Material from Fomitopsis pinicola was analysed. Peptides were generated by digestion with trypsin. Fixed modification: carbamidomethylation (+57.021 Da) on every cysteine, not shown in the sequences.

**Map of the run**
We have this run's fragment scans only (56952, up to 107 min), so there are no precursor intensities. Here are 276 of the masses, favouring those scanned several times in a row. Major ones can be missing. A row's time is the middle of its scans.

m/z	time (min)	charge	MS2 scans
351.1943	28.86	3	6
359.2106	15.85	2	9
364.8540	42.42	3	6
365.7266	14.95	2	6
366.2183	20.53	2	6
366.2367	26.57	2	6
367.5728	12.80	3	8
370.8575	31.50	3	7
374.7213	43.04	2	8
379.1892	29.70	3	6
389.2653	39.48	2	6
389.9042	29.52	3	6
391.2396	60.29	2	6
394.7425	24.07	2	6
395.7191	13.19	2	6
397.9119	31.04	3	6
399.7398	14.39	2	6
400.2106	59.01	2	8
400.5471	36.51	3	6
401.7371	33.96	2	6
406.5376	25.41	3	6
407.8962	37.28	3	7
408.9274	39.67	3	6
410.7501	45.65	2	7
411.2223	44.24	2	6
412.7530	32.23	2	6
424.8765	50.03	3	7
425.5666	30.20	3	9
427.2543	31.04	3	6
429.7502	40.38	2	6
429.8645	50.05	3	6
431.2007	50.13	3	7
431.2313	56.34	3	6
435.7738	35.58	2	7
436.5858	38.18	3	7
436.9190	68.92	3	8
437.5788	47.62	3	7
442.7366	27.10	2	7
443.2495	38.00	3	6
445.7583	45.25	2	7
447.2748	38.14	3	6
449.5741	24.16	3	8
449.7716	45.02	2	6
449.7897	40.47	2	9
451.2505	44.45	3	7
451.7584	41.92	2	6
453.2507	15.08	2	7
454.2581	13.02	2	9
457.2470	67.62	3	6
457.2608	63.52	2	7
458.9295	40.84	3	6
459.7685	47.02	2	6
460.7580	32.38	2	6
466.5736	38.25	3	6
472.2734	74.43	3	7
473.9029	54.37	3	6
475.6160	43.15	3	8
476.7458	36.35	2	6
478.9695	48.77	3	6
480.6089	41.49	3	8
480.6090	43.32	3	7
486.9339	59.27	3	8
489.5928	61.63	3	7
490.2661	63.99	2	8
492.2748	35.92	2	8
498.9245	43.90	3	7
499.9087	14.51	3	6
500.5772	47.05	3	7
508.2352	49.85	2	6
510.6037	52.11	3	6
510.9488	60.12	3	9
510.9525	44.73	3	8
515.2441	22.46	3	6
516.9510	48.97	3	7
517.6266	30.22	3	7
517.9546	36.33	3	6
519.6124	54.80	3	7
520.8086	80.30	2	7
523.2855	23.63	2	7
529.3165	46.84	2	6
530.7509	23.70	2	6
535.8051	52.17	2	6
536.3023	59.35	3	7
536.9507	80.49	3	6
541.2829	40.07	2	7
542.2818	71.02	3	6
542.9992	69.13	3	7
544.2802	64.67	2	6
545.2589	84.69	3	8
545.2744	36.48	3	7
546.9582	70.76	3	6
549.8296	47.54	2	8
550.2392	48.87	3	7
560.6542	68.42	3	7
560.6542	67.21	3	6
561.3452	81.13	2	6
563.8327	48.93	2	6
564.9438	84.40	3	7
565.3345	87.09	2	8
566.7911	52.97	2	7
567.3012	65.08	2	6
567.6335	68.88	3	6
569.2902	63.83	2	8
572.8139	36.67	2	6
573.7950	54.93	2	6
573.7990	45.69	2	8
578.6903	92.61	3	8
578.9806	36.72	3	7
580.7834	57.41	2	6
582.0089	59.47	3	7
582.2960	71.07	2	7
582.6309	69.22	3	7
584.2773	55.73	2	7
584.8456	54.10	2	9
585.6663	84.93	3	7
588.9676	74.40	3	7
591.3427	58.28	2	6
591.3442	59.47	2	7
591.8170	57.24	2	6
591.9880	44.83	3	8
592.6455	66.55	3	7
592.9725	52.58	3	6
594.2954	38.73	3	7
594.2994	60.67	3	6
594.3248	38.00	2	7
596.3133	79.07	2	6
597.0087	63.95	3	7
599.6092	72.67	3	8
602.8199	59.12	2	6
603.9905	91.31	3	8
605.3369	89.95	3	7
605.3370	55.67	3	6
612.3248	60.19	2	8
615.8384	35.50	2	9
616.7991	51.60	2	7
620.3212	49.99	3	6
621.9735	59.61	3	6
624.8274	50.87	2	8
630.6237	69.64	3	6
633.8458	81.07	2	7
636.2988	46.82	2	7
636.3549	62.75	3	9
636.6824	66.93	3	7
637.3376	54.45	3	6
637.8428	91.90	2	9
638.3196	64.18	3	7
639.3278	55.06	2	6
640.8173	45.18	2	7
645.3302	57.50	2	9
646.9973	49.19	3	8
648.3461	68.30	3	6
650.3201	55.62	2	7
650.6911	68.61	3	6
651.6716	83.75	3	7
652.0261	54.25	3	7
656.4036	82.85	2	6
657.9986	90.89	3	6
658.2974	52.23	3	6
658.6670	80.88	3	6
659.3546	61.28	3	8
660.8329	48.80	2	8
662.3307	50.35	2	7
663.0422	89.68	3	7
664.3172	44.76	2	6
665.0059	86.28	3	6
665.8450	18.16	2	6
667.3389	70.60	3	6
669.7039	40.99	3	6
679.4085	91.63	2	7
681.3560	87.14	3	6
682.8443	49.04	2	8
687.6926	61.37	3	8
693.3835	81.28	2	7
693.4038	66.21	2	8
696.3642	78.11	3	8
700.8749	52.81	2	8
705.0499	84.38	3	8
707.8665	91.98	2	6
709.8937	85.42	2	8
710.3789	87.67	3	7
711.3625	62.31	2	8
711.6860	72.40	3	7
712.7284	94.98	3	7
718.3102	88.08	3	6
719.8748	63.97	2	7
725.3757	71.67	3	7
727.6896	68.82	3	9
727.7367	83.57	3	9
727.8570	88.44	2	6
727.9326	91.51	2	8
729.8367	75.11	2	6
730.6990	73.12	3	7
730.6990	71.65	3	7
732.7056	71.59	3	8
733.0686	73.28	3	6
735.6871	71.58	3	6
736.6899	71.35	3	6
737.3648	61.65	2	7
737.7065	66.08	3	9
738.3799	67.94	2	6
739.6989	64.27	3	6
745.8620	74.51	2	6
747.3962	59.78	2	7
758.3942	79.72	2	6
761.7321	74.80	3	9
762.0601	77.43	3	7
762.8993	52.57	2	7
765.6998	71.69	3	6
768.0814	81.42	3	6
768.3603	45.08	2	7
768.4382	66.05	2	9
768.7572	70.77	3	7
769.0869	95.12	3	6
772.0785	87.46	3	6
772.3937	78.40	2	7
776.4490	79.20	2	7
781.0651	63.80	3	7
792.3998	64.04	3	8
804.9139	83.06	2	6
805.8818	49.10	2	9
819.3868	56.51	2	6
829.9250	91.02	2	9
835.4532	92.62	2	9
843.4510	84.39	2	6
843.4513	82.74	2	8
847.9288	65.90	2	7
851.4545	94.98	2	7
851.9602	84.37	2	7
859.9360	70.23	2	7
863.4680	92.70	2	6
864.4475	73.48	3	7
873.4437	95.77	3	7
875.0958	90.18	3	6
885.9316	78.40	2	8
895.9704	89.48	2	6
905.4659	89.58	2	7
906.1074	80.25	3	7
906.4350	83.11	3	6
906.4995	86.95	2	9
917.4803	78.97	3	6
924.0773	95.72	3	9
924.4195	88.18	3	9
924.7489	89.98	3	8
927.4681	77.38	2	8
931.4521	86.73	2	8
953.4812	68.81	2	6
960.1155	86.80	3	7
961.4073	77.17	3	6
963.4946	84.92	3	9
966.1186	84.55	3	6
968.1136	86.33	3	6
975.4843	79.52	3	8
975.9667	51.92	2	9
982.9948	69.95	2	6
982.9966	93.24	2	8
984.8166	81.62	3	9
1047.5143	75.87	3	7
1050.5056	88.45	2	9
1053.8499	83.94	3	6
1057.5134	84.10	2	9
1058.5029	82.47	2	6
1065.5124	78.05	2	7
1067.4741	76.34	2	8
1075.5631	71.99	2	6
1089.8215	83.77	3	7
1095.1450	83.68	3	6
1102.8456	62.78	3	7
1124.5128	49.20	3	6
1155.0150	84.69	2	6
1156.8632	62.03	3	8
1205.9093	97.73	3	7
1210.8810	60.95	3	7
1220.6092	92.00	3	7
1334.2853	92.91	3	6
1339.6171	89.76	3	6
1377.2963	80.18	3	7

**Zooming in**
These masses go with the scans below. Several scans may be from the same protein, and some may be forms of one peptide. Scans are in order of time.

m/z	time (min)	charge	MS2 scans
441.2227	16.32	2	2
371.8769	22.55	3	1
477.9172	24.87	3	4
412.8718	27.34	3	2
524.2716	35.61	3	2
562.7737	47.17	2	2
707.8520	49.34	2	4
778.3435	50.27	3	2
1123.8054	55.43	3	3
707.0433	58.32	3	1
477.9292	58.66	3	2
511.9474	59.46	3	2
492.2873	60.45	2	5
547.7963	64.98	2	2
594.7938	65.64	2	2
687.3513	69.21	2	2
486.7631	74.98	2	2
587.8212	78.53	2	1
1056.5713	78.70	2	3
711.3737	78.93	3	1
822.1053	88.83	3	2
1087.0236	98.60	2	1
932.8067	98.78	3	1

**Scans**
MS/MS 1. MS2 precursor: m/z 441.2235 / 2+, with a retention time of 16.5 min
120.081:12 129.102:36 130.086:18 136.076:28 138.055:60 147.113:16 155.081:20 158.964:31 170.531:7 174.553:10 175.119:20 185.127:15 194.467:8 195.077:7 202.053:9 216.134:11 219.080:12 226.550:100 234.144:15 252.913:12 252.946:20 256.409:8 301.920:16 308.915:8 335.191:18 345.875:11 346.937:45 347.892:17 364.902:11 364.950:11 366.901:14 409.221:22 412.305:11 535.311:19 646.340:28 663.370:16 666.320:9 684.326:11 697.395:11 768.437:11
Fragment annotation:
y1 +K	147.113
y2 +S	234.144
y3 +T	335.191
y5 +SL	535.311
y6 +Q	663.370
b2 +AM[Oxidation]	219.080
y1-H2O	129.102
y1-NH3	130.086
y2-H2O	216.134
y6-NH3	646.340
b2-CH4SO	155.081
Suggested sequence: AM[Oxidation]QSLTSK
Confidence: 99%

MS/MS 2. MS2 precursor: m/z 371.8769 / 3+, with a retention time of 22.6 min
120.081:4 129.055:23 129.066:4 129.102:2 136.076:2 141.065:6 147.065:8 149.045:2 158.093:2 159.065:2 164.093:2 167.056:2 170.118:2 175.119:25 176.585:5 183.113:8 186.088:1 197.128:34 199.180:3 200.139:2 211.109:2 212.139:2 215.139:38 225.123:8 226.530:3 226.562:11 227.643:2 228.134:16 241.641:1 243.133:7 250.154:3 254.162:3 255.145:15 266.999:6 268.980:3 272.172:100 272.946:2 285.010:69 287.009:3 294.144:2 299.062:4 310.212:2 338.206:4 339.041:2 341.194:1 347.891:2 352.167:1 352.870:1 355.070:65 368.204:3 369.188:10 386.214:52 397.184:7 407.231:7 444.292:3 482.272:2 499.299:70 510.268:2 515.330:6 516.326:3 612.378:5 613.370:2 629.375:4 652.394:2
Fragment annotation:
y1 +R	175.119
y4 +VGI	444.292
y5 +A	515.330
y6 +H	652.394
y1-NH3	158.093
imm(Y)	136.076
Suggested sequence: IGQYHAVGIR
Confidence: 90%

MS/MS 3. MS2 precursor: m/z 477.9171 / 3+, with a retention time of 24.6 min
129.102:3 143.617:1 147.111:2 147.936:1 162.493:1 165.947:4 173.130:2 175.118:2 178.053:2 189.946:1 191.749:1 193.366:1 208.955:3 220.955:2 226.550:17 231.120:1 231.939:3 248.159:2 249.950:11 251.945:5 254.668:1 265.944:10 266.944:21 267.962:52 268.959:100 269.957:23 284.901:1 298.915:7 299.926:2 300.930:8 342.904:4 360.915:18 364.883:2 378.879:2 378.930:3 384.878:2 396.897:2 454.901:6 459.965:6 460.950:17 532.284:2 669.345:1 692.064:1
Fragment annotation: none made
Suggested sequence: unknown

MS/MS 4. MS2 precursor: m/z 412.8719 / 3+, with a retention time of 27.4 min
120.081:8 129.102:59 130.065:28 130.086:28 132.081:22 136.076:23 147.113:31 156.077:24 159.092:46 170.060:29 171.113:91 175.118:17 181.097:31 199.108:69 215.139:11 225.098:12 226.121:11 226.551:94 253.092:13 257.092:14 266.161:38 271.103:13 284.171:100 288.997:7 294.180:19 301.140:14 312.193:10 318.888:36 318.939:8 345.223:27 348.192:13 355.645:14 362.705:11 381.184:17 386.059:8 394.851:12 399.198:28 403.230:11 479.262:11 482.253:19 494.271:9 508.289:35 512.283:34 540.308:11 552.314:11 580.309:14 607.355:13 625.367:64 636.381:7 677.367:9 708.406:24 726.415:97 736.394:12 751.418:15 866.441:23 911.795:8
Fragment annotation:
y1 +R	175.118
y3 +VA	345.223
y4 +Y	508.289
y5 +K	636.381
y6 +D	751.418
y7 +D	866.441
y8++ +P	482.253
imm(Y)	136.076
imm(W)	159.092
Suggested sequence: WSPDDKYVAR
Confidence: 90%

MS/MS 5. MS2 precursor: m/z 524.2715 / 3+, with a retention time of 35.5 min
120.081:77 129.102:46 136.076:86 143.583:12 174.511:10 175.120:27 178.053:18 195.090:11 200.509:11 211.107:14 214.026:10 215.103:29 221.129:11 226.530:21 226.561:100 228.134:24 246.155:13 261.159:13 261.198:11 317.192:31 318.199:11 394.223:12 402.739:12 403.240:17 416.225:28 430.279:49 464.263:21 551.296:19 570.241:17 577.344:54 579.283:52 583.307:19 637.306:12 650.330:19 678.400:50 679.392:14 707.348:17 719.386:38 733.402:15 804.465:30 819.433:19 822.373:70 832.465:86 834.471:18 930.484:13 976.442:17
Fragment annotation:
y1 +R	175.120
y2 +A	246.155
y3 +A	317.192
y4 +I	430.279
y5 +F	577.344
y6 +T	678.400
b4	416.225
b5 +Y	579.283
b6 +A	650.330
b7 +G	707.348
b8 +D	822.373
b10-H2O	976.442
a5	551.296
int FI	261.159
imm(F)	120.081
imm(Y)	136.076
Suggested sequence: RTSAYAGDATFIAAR
Confidence: 99%

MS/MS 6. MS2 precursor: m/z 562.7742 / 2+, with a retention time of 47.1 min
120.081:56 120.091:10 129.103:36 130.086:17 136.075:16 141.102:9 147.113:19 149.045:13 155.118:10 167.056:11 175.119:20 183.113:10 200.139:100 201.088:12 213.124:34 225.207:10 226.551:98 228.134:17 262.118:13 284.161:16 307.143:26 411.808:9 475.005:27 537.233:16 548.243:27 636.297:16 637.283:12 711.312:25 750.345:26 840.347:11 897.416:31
Fragment annotation:
y1 +K	147.113
y2 +C	307.143
y4 +TE	537.233
y5 +V	636.297
y6 +N	750.345
y7 +F	897.416
b2 +NL	228.134
y1-H2O	129.103
y1-NH3	130.086
a2	200.139
int FN	262.118
imm(F)	120.081
Suggested sequence: NLFNVTECK
Confidence: 99%

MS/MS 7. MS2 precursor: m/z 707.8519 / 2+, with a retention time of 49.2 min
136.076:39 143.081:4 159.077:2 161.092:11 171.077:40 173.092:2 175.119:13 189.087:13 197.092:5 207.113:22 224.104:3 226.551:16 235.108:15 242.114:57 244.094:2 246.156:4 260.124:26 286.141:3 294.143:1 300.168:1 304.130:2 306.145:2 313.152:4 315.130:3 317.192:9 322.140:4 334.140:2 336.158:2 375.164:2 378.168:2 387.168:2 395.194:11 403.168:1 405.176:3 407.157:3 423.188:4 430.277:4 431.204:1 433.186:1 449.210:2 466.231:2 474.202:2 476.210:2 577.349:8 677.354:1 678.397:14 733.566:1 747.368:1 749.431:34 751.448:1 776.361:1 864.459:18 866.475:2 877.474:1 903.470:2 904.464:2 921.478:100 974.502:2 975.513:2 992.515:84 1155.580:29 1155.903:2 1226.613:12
Compared with scan 5, this peptide measures about 156.10 Da lighter. The peaks in common include that scan's y1, y2, y3, y4, y5 and y6. Shifted by that mass: that scan's b4 to 260.124 (b3 here), b5 to 423.188 (b4 here).
Fragment annotation:
y1 +R	175.119
y2 +A	246.156
y3 +A	317.192
y4 +I	430.277
y5 +F	577.349
y6 +T	678.397
y7 +A	749.431
y8 +D	864.459
y9 +G	921.478
y10 +A	992.515
y11 +Y	1155.580
y12 +A	1226.613
b2 +TS	189.087
b3 +A	260.124
b4 +Y	423.188
y3-NH3	300.168
y9-H2O	903.470
y10-H2O	974.502
b2-H2O	171.077
b3-H2O	242.114
b4-H2O	405.176
b5-H2O	476.210
a2	161.092
a4	395.194
int AA	143.081
int SA	159.077
int AT	173.092
int AY-CO	207.113
int AY	235.108
int AGD	244.094
int SAY-H2O	304.130
int AYA	306.145
int AGDA	315.130
int SAY	322.140
int YAGD	407.157
imm(Y)	136.076
y10-H2O 13C	975.513
Suggested sequence: TSAYAGDATFIAAR
Confidence: 99%

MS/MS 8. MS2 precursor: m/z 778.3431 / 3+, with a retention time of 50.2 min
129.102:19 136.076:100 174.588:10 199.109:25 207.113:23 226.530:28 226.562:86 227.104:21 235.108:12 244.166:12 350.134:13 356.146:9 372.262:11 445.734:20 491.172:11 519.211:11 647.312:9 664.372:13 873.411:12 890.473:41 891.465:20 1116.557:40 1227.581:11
Fragment annotation:
y2 +PK	244.166
y3 +K	372.262
y5 +EY	664.372
y7 +PE	890.473
y7++	445.734
y9 +PE	1116.557
b2 +YA	235.108
b3 +D	350.134
y1-H2O	129.102
y10-H2O	1227.581
a2	207.113
int EP-CO	199.109
int EP	227.104
int EPE	356.146
int PEEY	519.211
imm(Y)	136.076
Suggested sequence: YADMDETYVEPEPEEYKPK
Confidence: 90%

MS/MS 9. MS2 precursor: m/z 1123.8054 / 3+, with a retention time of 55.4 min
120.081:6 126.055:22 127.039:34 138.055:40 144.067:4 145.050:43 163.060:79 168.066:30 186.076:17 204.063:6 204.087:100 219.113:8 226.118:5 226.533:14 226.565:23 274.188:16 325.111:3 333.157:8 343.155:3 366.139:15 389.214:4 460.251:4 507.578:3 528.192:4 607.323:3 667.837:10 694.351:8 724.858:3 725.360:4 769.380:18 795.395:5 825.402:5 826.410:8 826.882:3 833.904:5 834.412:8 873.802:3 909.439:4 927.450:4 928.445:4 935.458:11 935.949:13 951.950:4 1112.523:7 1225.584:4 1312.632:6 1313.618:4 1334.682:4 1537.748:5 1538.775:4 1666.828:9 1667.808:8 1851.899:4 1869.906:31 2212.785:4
Fragment annotation:
y2 +VR	274.188
y3 +D	389.214
y4 +A	460.251
y5 +F	607.323
y6 +S	694.351
y7 +T	795.395
y8 +N	909.439
y12	1334.682
y12++	667.837
y13++ +N	724.858
b2 +FA	219.113
b3 +N	333.157
ox HexNAc fragment	138.055
ox HexNAc fragment	144.067
ox HexNAc-2H2O	168.066
ox HexNAc-H2O	186.076
ox HexNAc	204.087
ox HexHexNAc	366.139
ox Hex2HexNAc	528.192
Y0++	833.904
Y1++	935.458
Y0	1666.828
Y1	1869.906
int PQ	226.118
imm(F)	120.081
y13++ 13C	725.360
Y0++ 13C	834.412
Suggested sequence: FANPQSLN[Glycan:HexNAc2Hex8]TSFADVR
Confidence: 90%

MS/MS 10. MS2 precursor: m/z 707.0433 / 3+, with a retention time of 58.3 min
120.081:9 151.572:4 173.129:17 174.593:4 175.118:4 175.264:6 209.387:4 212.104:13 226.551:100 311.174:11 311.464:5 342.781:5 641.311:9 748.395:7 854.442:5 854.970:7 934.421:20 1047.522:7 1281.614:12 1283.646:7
Fragment annotation:
y1 +R	175.118
y9	934.421
y12 +PHI	1281.614
y12++	641.311
y16++	854.442
a2	173.129
Suggested sequence: SIPNVILTPHIGGSTEEAQR
Confidence: 90%

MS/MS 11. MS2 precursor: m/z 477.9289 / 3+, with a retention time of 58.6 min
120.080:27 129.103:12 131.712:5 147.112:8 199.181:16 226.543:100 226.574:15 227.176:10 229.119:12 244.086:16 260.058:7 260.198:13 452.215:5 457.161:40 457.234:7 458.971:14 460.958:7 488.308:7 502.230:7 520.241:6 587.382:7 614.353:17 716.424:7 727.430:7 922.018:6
Fragment annotation:
y1 +K	147.112
y2 +L	260.198
y4 +VE	488.308
y5 +V	587.382
y6 +E	716.424
b4	520.241
y1-H2O	129.103
b4-H2O	502.230
int EVVE	457.234
imm(F)	120.080
Suggested sequence: EKDFPVEVVELK
Confidence: 99%

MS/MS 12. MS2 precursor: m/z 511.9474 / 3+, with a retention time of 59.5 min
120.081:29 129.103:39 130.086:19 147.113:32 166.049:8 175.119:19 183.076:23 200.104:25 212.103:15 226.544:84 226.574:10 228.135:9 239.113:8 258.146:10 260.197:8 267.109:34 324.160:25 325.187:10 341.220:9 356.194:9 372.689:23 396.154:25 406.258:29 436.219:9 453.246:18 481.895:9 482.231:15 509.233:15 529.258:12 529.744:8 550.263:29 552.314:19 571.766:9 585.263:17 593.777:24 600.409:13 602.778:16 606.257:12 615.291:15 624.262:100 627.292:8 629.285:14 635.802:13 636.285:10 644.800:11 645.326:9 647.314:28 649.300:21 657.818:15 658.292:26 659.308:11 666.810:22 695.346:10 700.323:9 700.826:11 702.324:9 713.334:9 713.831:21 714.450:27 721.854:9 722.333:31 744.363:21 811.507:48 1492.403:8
Fragment annotation:
y1 +K	147.113
y2 +I	260.197
y5 +LQV	600.409
y6 +N	714.450
y7 +P	811.507
y7++	406.258
b2 +HE	267.109
b3 +E	396.154
b4 +L	509.233
b5 +D	624.262
y1-H2O	129.103
y1-NH3	130.086
b5-H2O	606.257
a2	239.113
int PNL	325.187
int LQV	341.220
int NLQ	356.194
int PNLQ	453.246
int PNLQV	552.314
Suggested sequence: HEELDVPNLQVIK
Confidence: 99%

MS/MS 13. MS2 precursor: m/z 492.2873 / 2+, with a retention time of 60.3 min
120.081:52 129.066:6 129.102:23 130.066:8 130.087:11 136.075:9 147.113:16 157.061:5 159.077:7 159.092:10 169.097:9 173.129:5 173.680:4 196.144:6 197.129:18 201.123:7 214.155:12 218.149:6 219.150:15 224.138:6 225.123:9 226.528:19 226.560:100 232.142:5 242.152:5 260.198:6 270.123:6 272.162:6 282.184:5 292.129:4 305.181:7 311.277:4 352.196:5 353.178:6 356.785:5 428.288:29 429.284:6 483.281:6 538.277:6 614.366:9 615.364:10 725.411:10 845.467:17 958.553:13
Fragment annotation:
y1 +K	147.113
y2 +L	260.198
y4 +PA	428.288
y5 +W	614.366
b2 +QL	242.152
y1-H2O	129.102
y1-NH3	130.087
y6-NH3	725.411
b2-H2O	224.138
b2-NH3	225.123
b3-H2O	352.196
b3-NH3	353.178
b4-H2O	538.277
a2	214.155
prec-H2O++	483.281
int PAL	282.184
imm(W)	159.092
Suggested sequence: QLQWPALK
Confidence: 99%

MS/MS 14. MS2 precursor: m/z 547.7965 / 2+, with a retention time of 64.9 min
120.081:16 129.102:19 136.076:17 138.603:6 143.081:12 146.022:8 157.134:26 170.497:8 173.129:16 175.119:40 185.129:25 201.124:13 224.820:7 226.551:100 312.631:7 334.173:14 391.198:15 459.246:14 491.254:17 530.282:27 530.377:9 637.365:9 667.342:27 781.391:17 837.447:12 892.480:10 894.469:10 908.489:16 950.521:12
Fragment annotation:
y1 +R	175.119
y3 +FH	459.246
y4 +A	530.282
y5 +H	667.342
y5++	334.173
y6 +N	781.391
y6++	391.198
y7 +L	894.469
y8++ +S	491.254
b2 +LS	201.124
a2	173.129
imm(F)	120.081
Suggested sequence: LSLNHAFHR
Confidence: 99%

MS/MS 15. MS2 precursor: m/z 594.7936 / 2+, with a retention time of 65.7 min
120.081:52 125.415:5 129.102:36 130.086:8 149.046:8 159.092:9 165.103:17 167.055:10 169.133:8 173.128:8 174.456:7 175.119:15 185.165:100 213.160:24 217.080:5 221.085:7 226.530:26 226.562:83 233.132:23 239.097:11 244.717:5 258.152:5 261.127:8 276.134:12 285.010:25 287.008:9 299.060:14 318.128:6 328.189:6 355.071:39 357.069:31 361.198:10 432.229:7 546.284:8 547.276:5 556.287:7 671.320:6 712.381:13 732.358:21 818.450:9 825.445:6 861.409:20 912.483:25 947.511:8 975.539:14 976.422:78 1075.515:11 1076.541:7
Fragment annotation:
y1 +R	175.119
y2 +W	361.198
y3 +A	432.229
y4 +N	546.284
y5 +W	732.358
y6 +E	861.409
y7 +D	976.422
y8 +V	1075.515
b2 +LV	213.160
b3 +D	328.189
a2	185.165
imm(W)	159.092
Suggested sequence: LVDEWNAWR
Confidence: 99%

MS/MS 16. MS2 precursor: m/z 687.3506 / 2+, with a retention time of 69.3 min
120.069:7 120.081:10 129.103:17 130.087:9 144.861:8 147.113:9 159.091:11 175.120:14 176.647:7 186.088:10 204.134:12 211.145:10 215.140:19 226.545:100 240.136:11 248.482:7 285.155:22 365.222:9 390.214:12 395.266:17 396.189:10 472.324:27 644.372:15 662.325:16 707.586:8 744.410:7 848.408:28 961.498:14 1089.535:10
Fragment annotation:
y1 +K	147.113
y2 +G	204.134
y3 +W	390.214
y7	662.325
y8 +W	848.408
y9 +L	961.498
y10 +Q	1089.535
b2 +QG	186.088
b3 +V	285.155
y1-H2O	129.103
y1-NH3	130.087
b4-NH3	396.189
imm(W)	159.091
Suggested sequence: QGVQLWGGASWGK
Confidence: 99%

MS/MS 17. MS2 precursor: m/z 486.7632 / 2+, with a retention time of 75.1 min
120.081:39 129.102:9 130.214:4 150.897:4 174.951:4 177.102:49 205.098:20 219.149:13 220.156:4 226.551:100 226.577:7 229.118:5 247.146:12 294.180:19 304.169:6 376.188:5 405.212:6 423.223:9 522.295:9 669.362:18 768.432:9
Fragment annotation:
y2 +FK	294.180
y3 +E	423.223
y4 +V	522.295
y5 +F	669.362
y6 +V	768.432
b2 +GF	205.098
b3 +V	304.169
y1-H2O	129.102
y3-H2O	405.212
a2	177.102
int FV-CO	219.149
int VE	229.118
int FV	247.146
int FVE	376.188
imm(F)	120.081
Suggested sequence: GFVFVEFK
Confidence: 99%

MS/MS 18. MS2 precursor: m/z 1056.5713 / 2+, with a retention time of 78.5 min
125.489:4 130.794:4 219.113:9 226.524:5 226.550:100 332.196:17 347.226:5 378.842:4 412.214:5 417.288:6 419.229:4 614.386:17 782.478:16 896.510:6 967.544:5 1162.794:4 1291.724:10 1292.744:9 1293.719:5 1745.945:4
Fragment annotation:
y3 +TVK	347.226
y6 +PGI	614.386
y8 +PA	782.478
y9 +N	896.510
y10 +A	967.544
y13 +PNL	1291.724
b2 +FA	219.113
b3 +L	332.196
Suggested sequence: FALISSSDPNLANPAPGITVK
Confidence: 90%

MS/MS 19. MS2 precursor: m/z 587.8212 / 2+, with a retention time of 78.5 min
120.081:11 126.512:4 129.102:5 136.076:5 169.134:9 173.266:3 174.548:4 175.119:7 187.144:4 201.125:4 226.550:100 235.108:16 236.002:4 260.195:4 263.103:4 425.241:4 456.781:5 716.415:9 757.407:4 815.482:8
Against scan 11, this peptide measures about 257.14 Da lighter. Recurring here: that scan's y2 and y6. Shifted by that mass: that scan's b4 to 263.103 (b2 here).
Fragment annotation:
y2 +LK	260.195
y6	716.415
y7 +V	815.482
b2 +DF	263.103
y1-H2O	129.102
a2	235.108
imm(F)	120.081
Suggested sequence: DFPVEVVELK
Confidence: 90%

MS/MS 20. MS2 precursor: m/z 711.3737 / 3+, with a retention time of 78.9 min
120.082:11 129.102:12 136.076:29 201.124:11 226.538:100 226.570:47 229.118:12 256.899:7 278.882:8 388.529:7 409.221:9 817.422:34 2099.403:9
Fragment annotation:
y8	817.422
y8++	409.221
b2 +VT	201.124
y1-H2O	129.102
imm(Y)	136.076
Suggested sequence: VTPGQQISVYELPSMGLQGK
Confidence: 60%
Next best: anything else 40%

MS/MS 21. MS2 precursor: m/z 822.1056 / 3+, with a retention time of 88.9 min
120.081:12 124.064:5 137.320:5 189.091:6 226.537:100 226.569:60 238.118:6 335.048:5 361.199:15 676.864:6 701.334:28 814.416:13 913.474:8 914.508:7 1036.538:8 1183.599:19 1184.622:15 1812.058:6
Fragment annotation:
y2 +WR	361.199
y6	701.334
y7 +L	814.416
y8 +V	913.474
y11 +ASI	1184.622
b11	1036.538
b12 +F	1183.599
imm(F)	120.081
Suggested sequence: STISAGTHPALFPASIVLPGADWR
Confidence: 90%

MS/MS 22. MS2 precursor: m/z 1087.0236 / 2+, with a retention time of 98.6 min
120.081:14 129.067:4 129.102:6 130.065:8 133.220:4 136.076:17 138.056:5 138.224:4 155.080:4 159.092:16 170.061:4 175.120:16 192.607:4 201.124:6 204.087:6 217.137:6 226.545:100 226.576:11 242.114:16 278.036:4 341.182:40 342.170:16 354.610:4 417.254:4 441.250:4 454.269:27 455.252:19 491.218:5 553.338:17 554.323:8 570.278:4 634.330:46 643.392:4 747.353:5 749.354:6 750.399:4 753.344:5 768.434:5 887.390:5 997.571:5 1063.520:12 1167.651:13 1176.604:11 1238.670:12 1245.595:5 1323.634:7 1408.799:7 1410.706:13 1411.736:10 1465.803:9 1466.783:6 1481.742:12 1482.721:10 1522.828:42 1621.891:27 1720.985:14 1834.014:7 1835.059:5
Fragment annotation:
y1 +R	175.120
y5	634.330
y6 +D	749.354
y9 +NSL	1063.520
y10 +I	1176.604
y12 +SF	1410.706
y13 +A	1481.742
a2	217.137
imm(F)	120.081
imm(W)	159.092
Suggested sequence: LMSSSWASFINSLDPNTFR
Confidence: 90%

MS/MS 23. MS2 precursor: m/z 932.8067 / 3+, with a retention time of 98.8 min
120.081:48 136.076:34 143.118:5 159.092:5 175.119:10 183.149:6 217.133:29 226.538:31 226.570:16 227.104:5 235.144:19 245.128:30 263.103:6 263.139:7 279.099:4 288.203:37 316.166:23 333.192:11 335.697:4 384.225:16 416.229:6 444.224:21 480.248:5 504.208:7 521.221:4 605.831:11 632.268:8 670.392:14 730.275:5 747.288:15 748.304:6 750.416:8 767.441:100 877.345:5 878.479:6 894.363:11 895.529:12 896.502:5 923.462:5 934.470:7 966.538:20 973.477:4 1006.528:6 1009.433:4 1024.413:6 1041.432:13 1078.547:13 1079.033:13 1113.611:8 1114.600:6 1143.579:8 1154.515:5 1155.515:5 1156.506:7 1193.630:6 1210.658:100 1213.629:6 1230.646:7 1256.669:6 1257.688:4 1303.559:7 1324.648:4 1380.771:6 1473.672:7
Fragment annotation:
y1 +R	175.119
y2 +L	288.203
y6	670.392
y6++	335.697
y7 +P	767.441
y7++	384.225
y9 +AQ	966.538
y10 +F	1113.611
y11 +P	1210.658
y11++	605.831
y13 +GI	1380.771
b2 +YV	263.139
b8	1009.433
b9 +F	1156.506
b10 +F	1303.559
b12 +LG	1473.672
y7-NH3	750.416
y8-NH3	878.479
y11-NH3	1193.630
b2-H2O	245.128
a2	235.144
int PE	227.104
int DF	263.103
int PFA	316.166
int PFAQ	444.224
int PPLGD	480.248
int PEYN	504.208
int PEYNQ	632.268
imm(F)	120.081
imm(Y)	136.076
Suggested sequence: YVPEYNQDFFLGIPFAQPPLGDLR
Confidence: 99%

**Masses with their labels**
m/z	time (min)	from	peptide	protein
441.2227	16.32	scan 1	AM[Oxidation]QSLTSK	40S ribosomal protein S10 (A0A165PAV8)
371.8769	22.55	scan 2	IGQYHAVGIR	Phosphoglycerate dehydrogenase (A0A165T242)
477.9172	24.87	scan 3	unknown	-
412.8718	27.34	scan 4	WSPDDKYVAR	PRT1
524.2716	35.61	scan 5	RTSAYAGDATFIAAR	Carboxylic ester hydrolase (S8FIV2)
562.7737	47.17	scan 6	NLFNVTECK	PRT1
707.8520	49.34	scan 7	TSAYAGDATFIAAR	Carboxylic ester hydrolase (S8FIV2)
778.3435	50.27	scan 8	YADMDETYVEPEPEEYKPK	PRT1
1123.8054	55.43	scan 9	FANPQSLN[Glycan:HexNAc2Hex8]TSFADVR	Carboxylic ester hydrolase (S8FIV2)
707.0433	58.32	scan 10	SIPNVILTPHIGGSTEEAQR	Phosphoglycerate dehydrogenase (A0A165T242)
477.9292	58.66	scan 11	EKDFPVEVVELK	PRT1
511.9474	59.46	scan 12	HEELDVPNLQVIK	40S ribosomal protein S10 (A0A165PAV8)
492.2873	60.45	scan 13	QLQWPALK	PRT1
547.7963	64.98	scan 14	LSLNHAFHR	Carboxylic ester hydrolase (S8FIV2)
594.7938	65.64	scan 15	LVDEWNAWR	PRT1
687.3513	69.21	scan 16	QGVQLWGGASWGK	PRT1
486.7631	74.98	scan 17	GFVFVEFK	PRT1
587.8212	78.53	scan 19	DFPVEVVELK	PRT1
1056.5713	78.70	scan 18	FALISSSDPNLANPAPGITVK	PRT1
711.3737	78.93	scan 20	VTPGQQISVYELPSMGLQGK (uncertain)	PRT1, if the peptide is right
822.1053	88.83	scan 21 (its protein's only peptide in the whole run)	STISAGTHPALFPASIVLPGADWR	Uncharacterized protein (S8DT35) (rests on one peptide)
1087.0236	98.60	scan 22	LMSSSWASFINSLDPNTFR	Carboxylic ester hydrolase (S8FIV2)
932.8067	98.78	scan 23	YVPEYNQDFFLGIPFAQPPLGDLR	Carboxylic ester hydrolase (S8FIV2)

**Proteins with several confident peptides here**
- Scans 1 and 12: 2 peptides of 40S ribosomal protein S10 (DAEQUDRAFT_712700, A0A165PAV8, Daedalea quercina). These scans cover residues 32-52 of its 145 residues.
- Scans 2 and 10: 2 peptides of Phosphoglycerate dehydrogenase (DAEQUDRAFT_754869, A0A165T242, Daedalea quercina). These scans cover residues 95-104 and 334-353 of its 464 residues.
- Scans 4, 6, 8, 11, 13, 15, 16, 17, 18 and 19: 10 peptides of Eukaryotic translation initiation factor 3 subunit B (PRT1, S8E830, Fomitopsis schrenkii). These scans cover residues 87-94, 128-146, 210-222, 300-317, 407-415, 450-461, 476-496 and 684-692 of its 741 residues. Scan 20 may belong here too.
- Scans 5, 7, 9, 14, 22 and 23: 6 peptides of Carboxylic ester hydrolase (FOMPIDRAFT_1126992, S8FIV2, Fomitopsis schrenkii). These scans cover residues 47-85, 415-429, 499-517 and 563-571 of its 571 residues.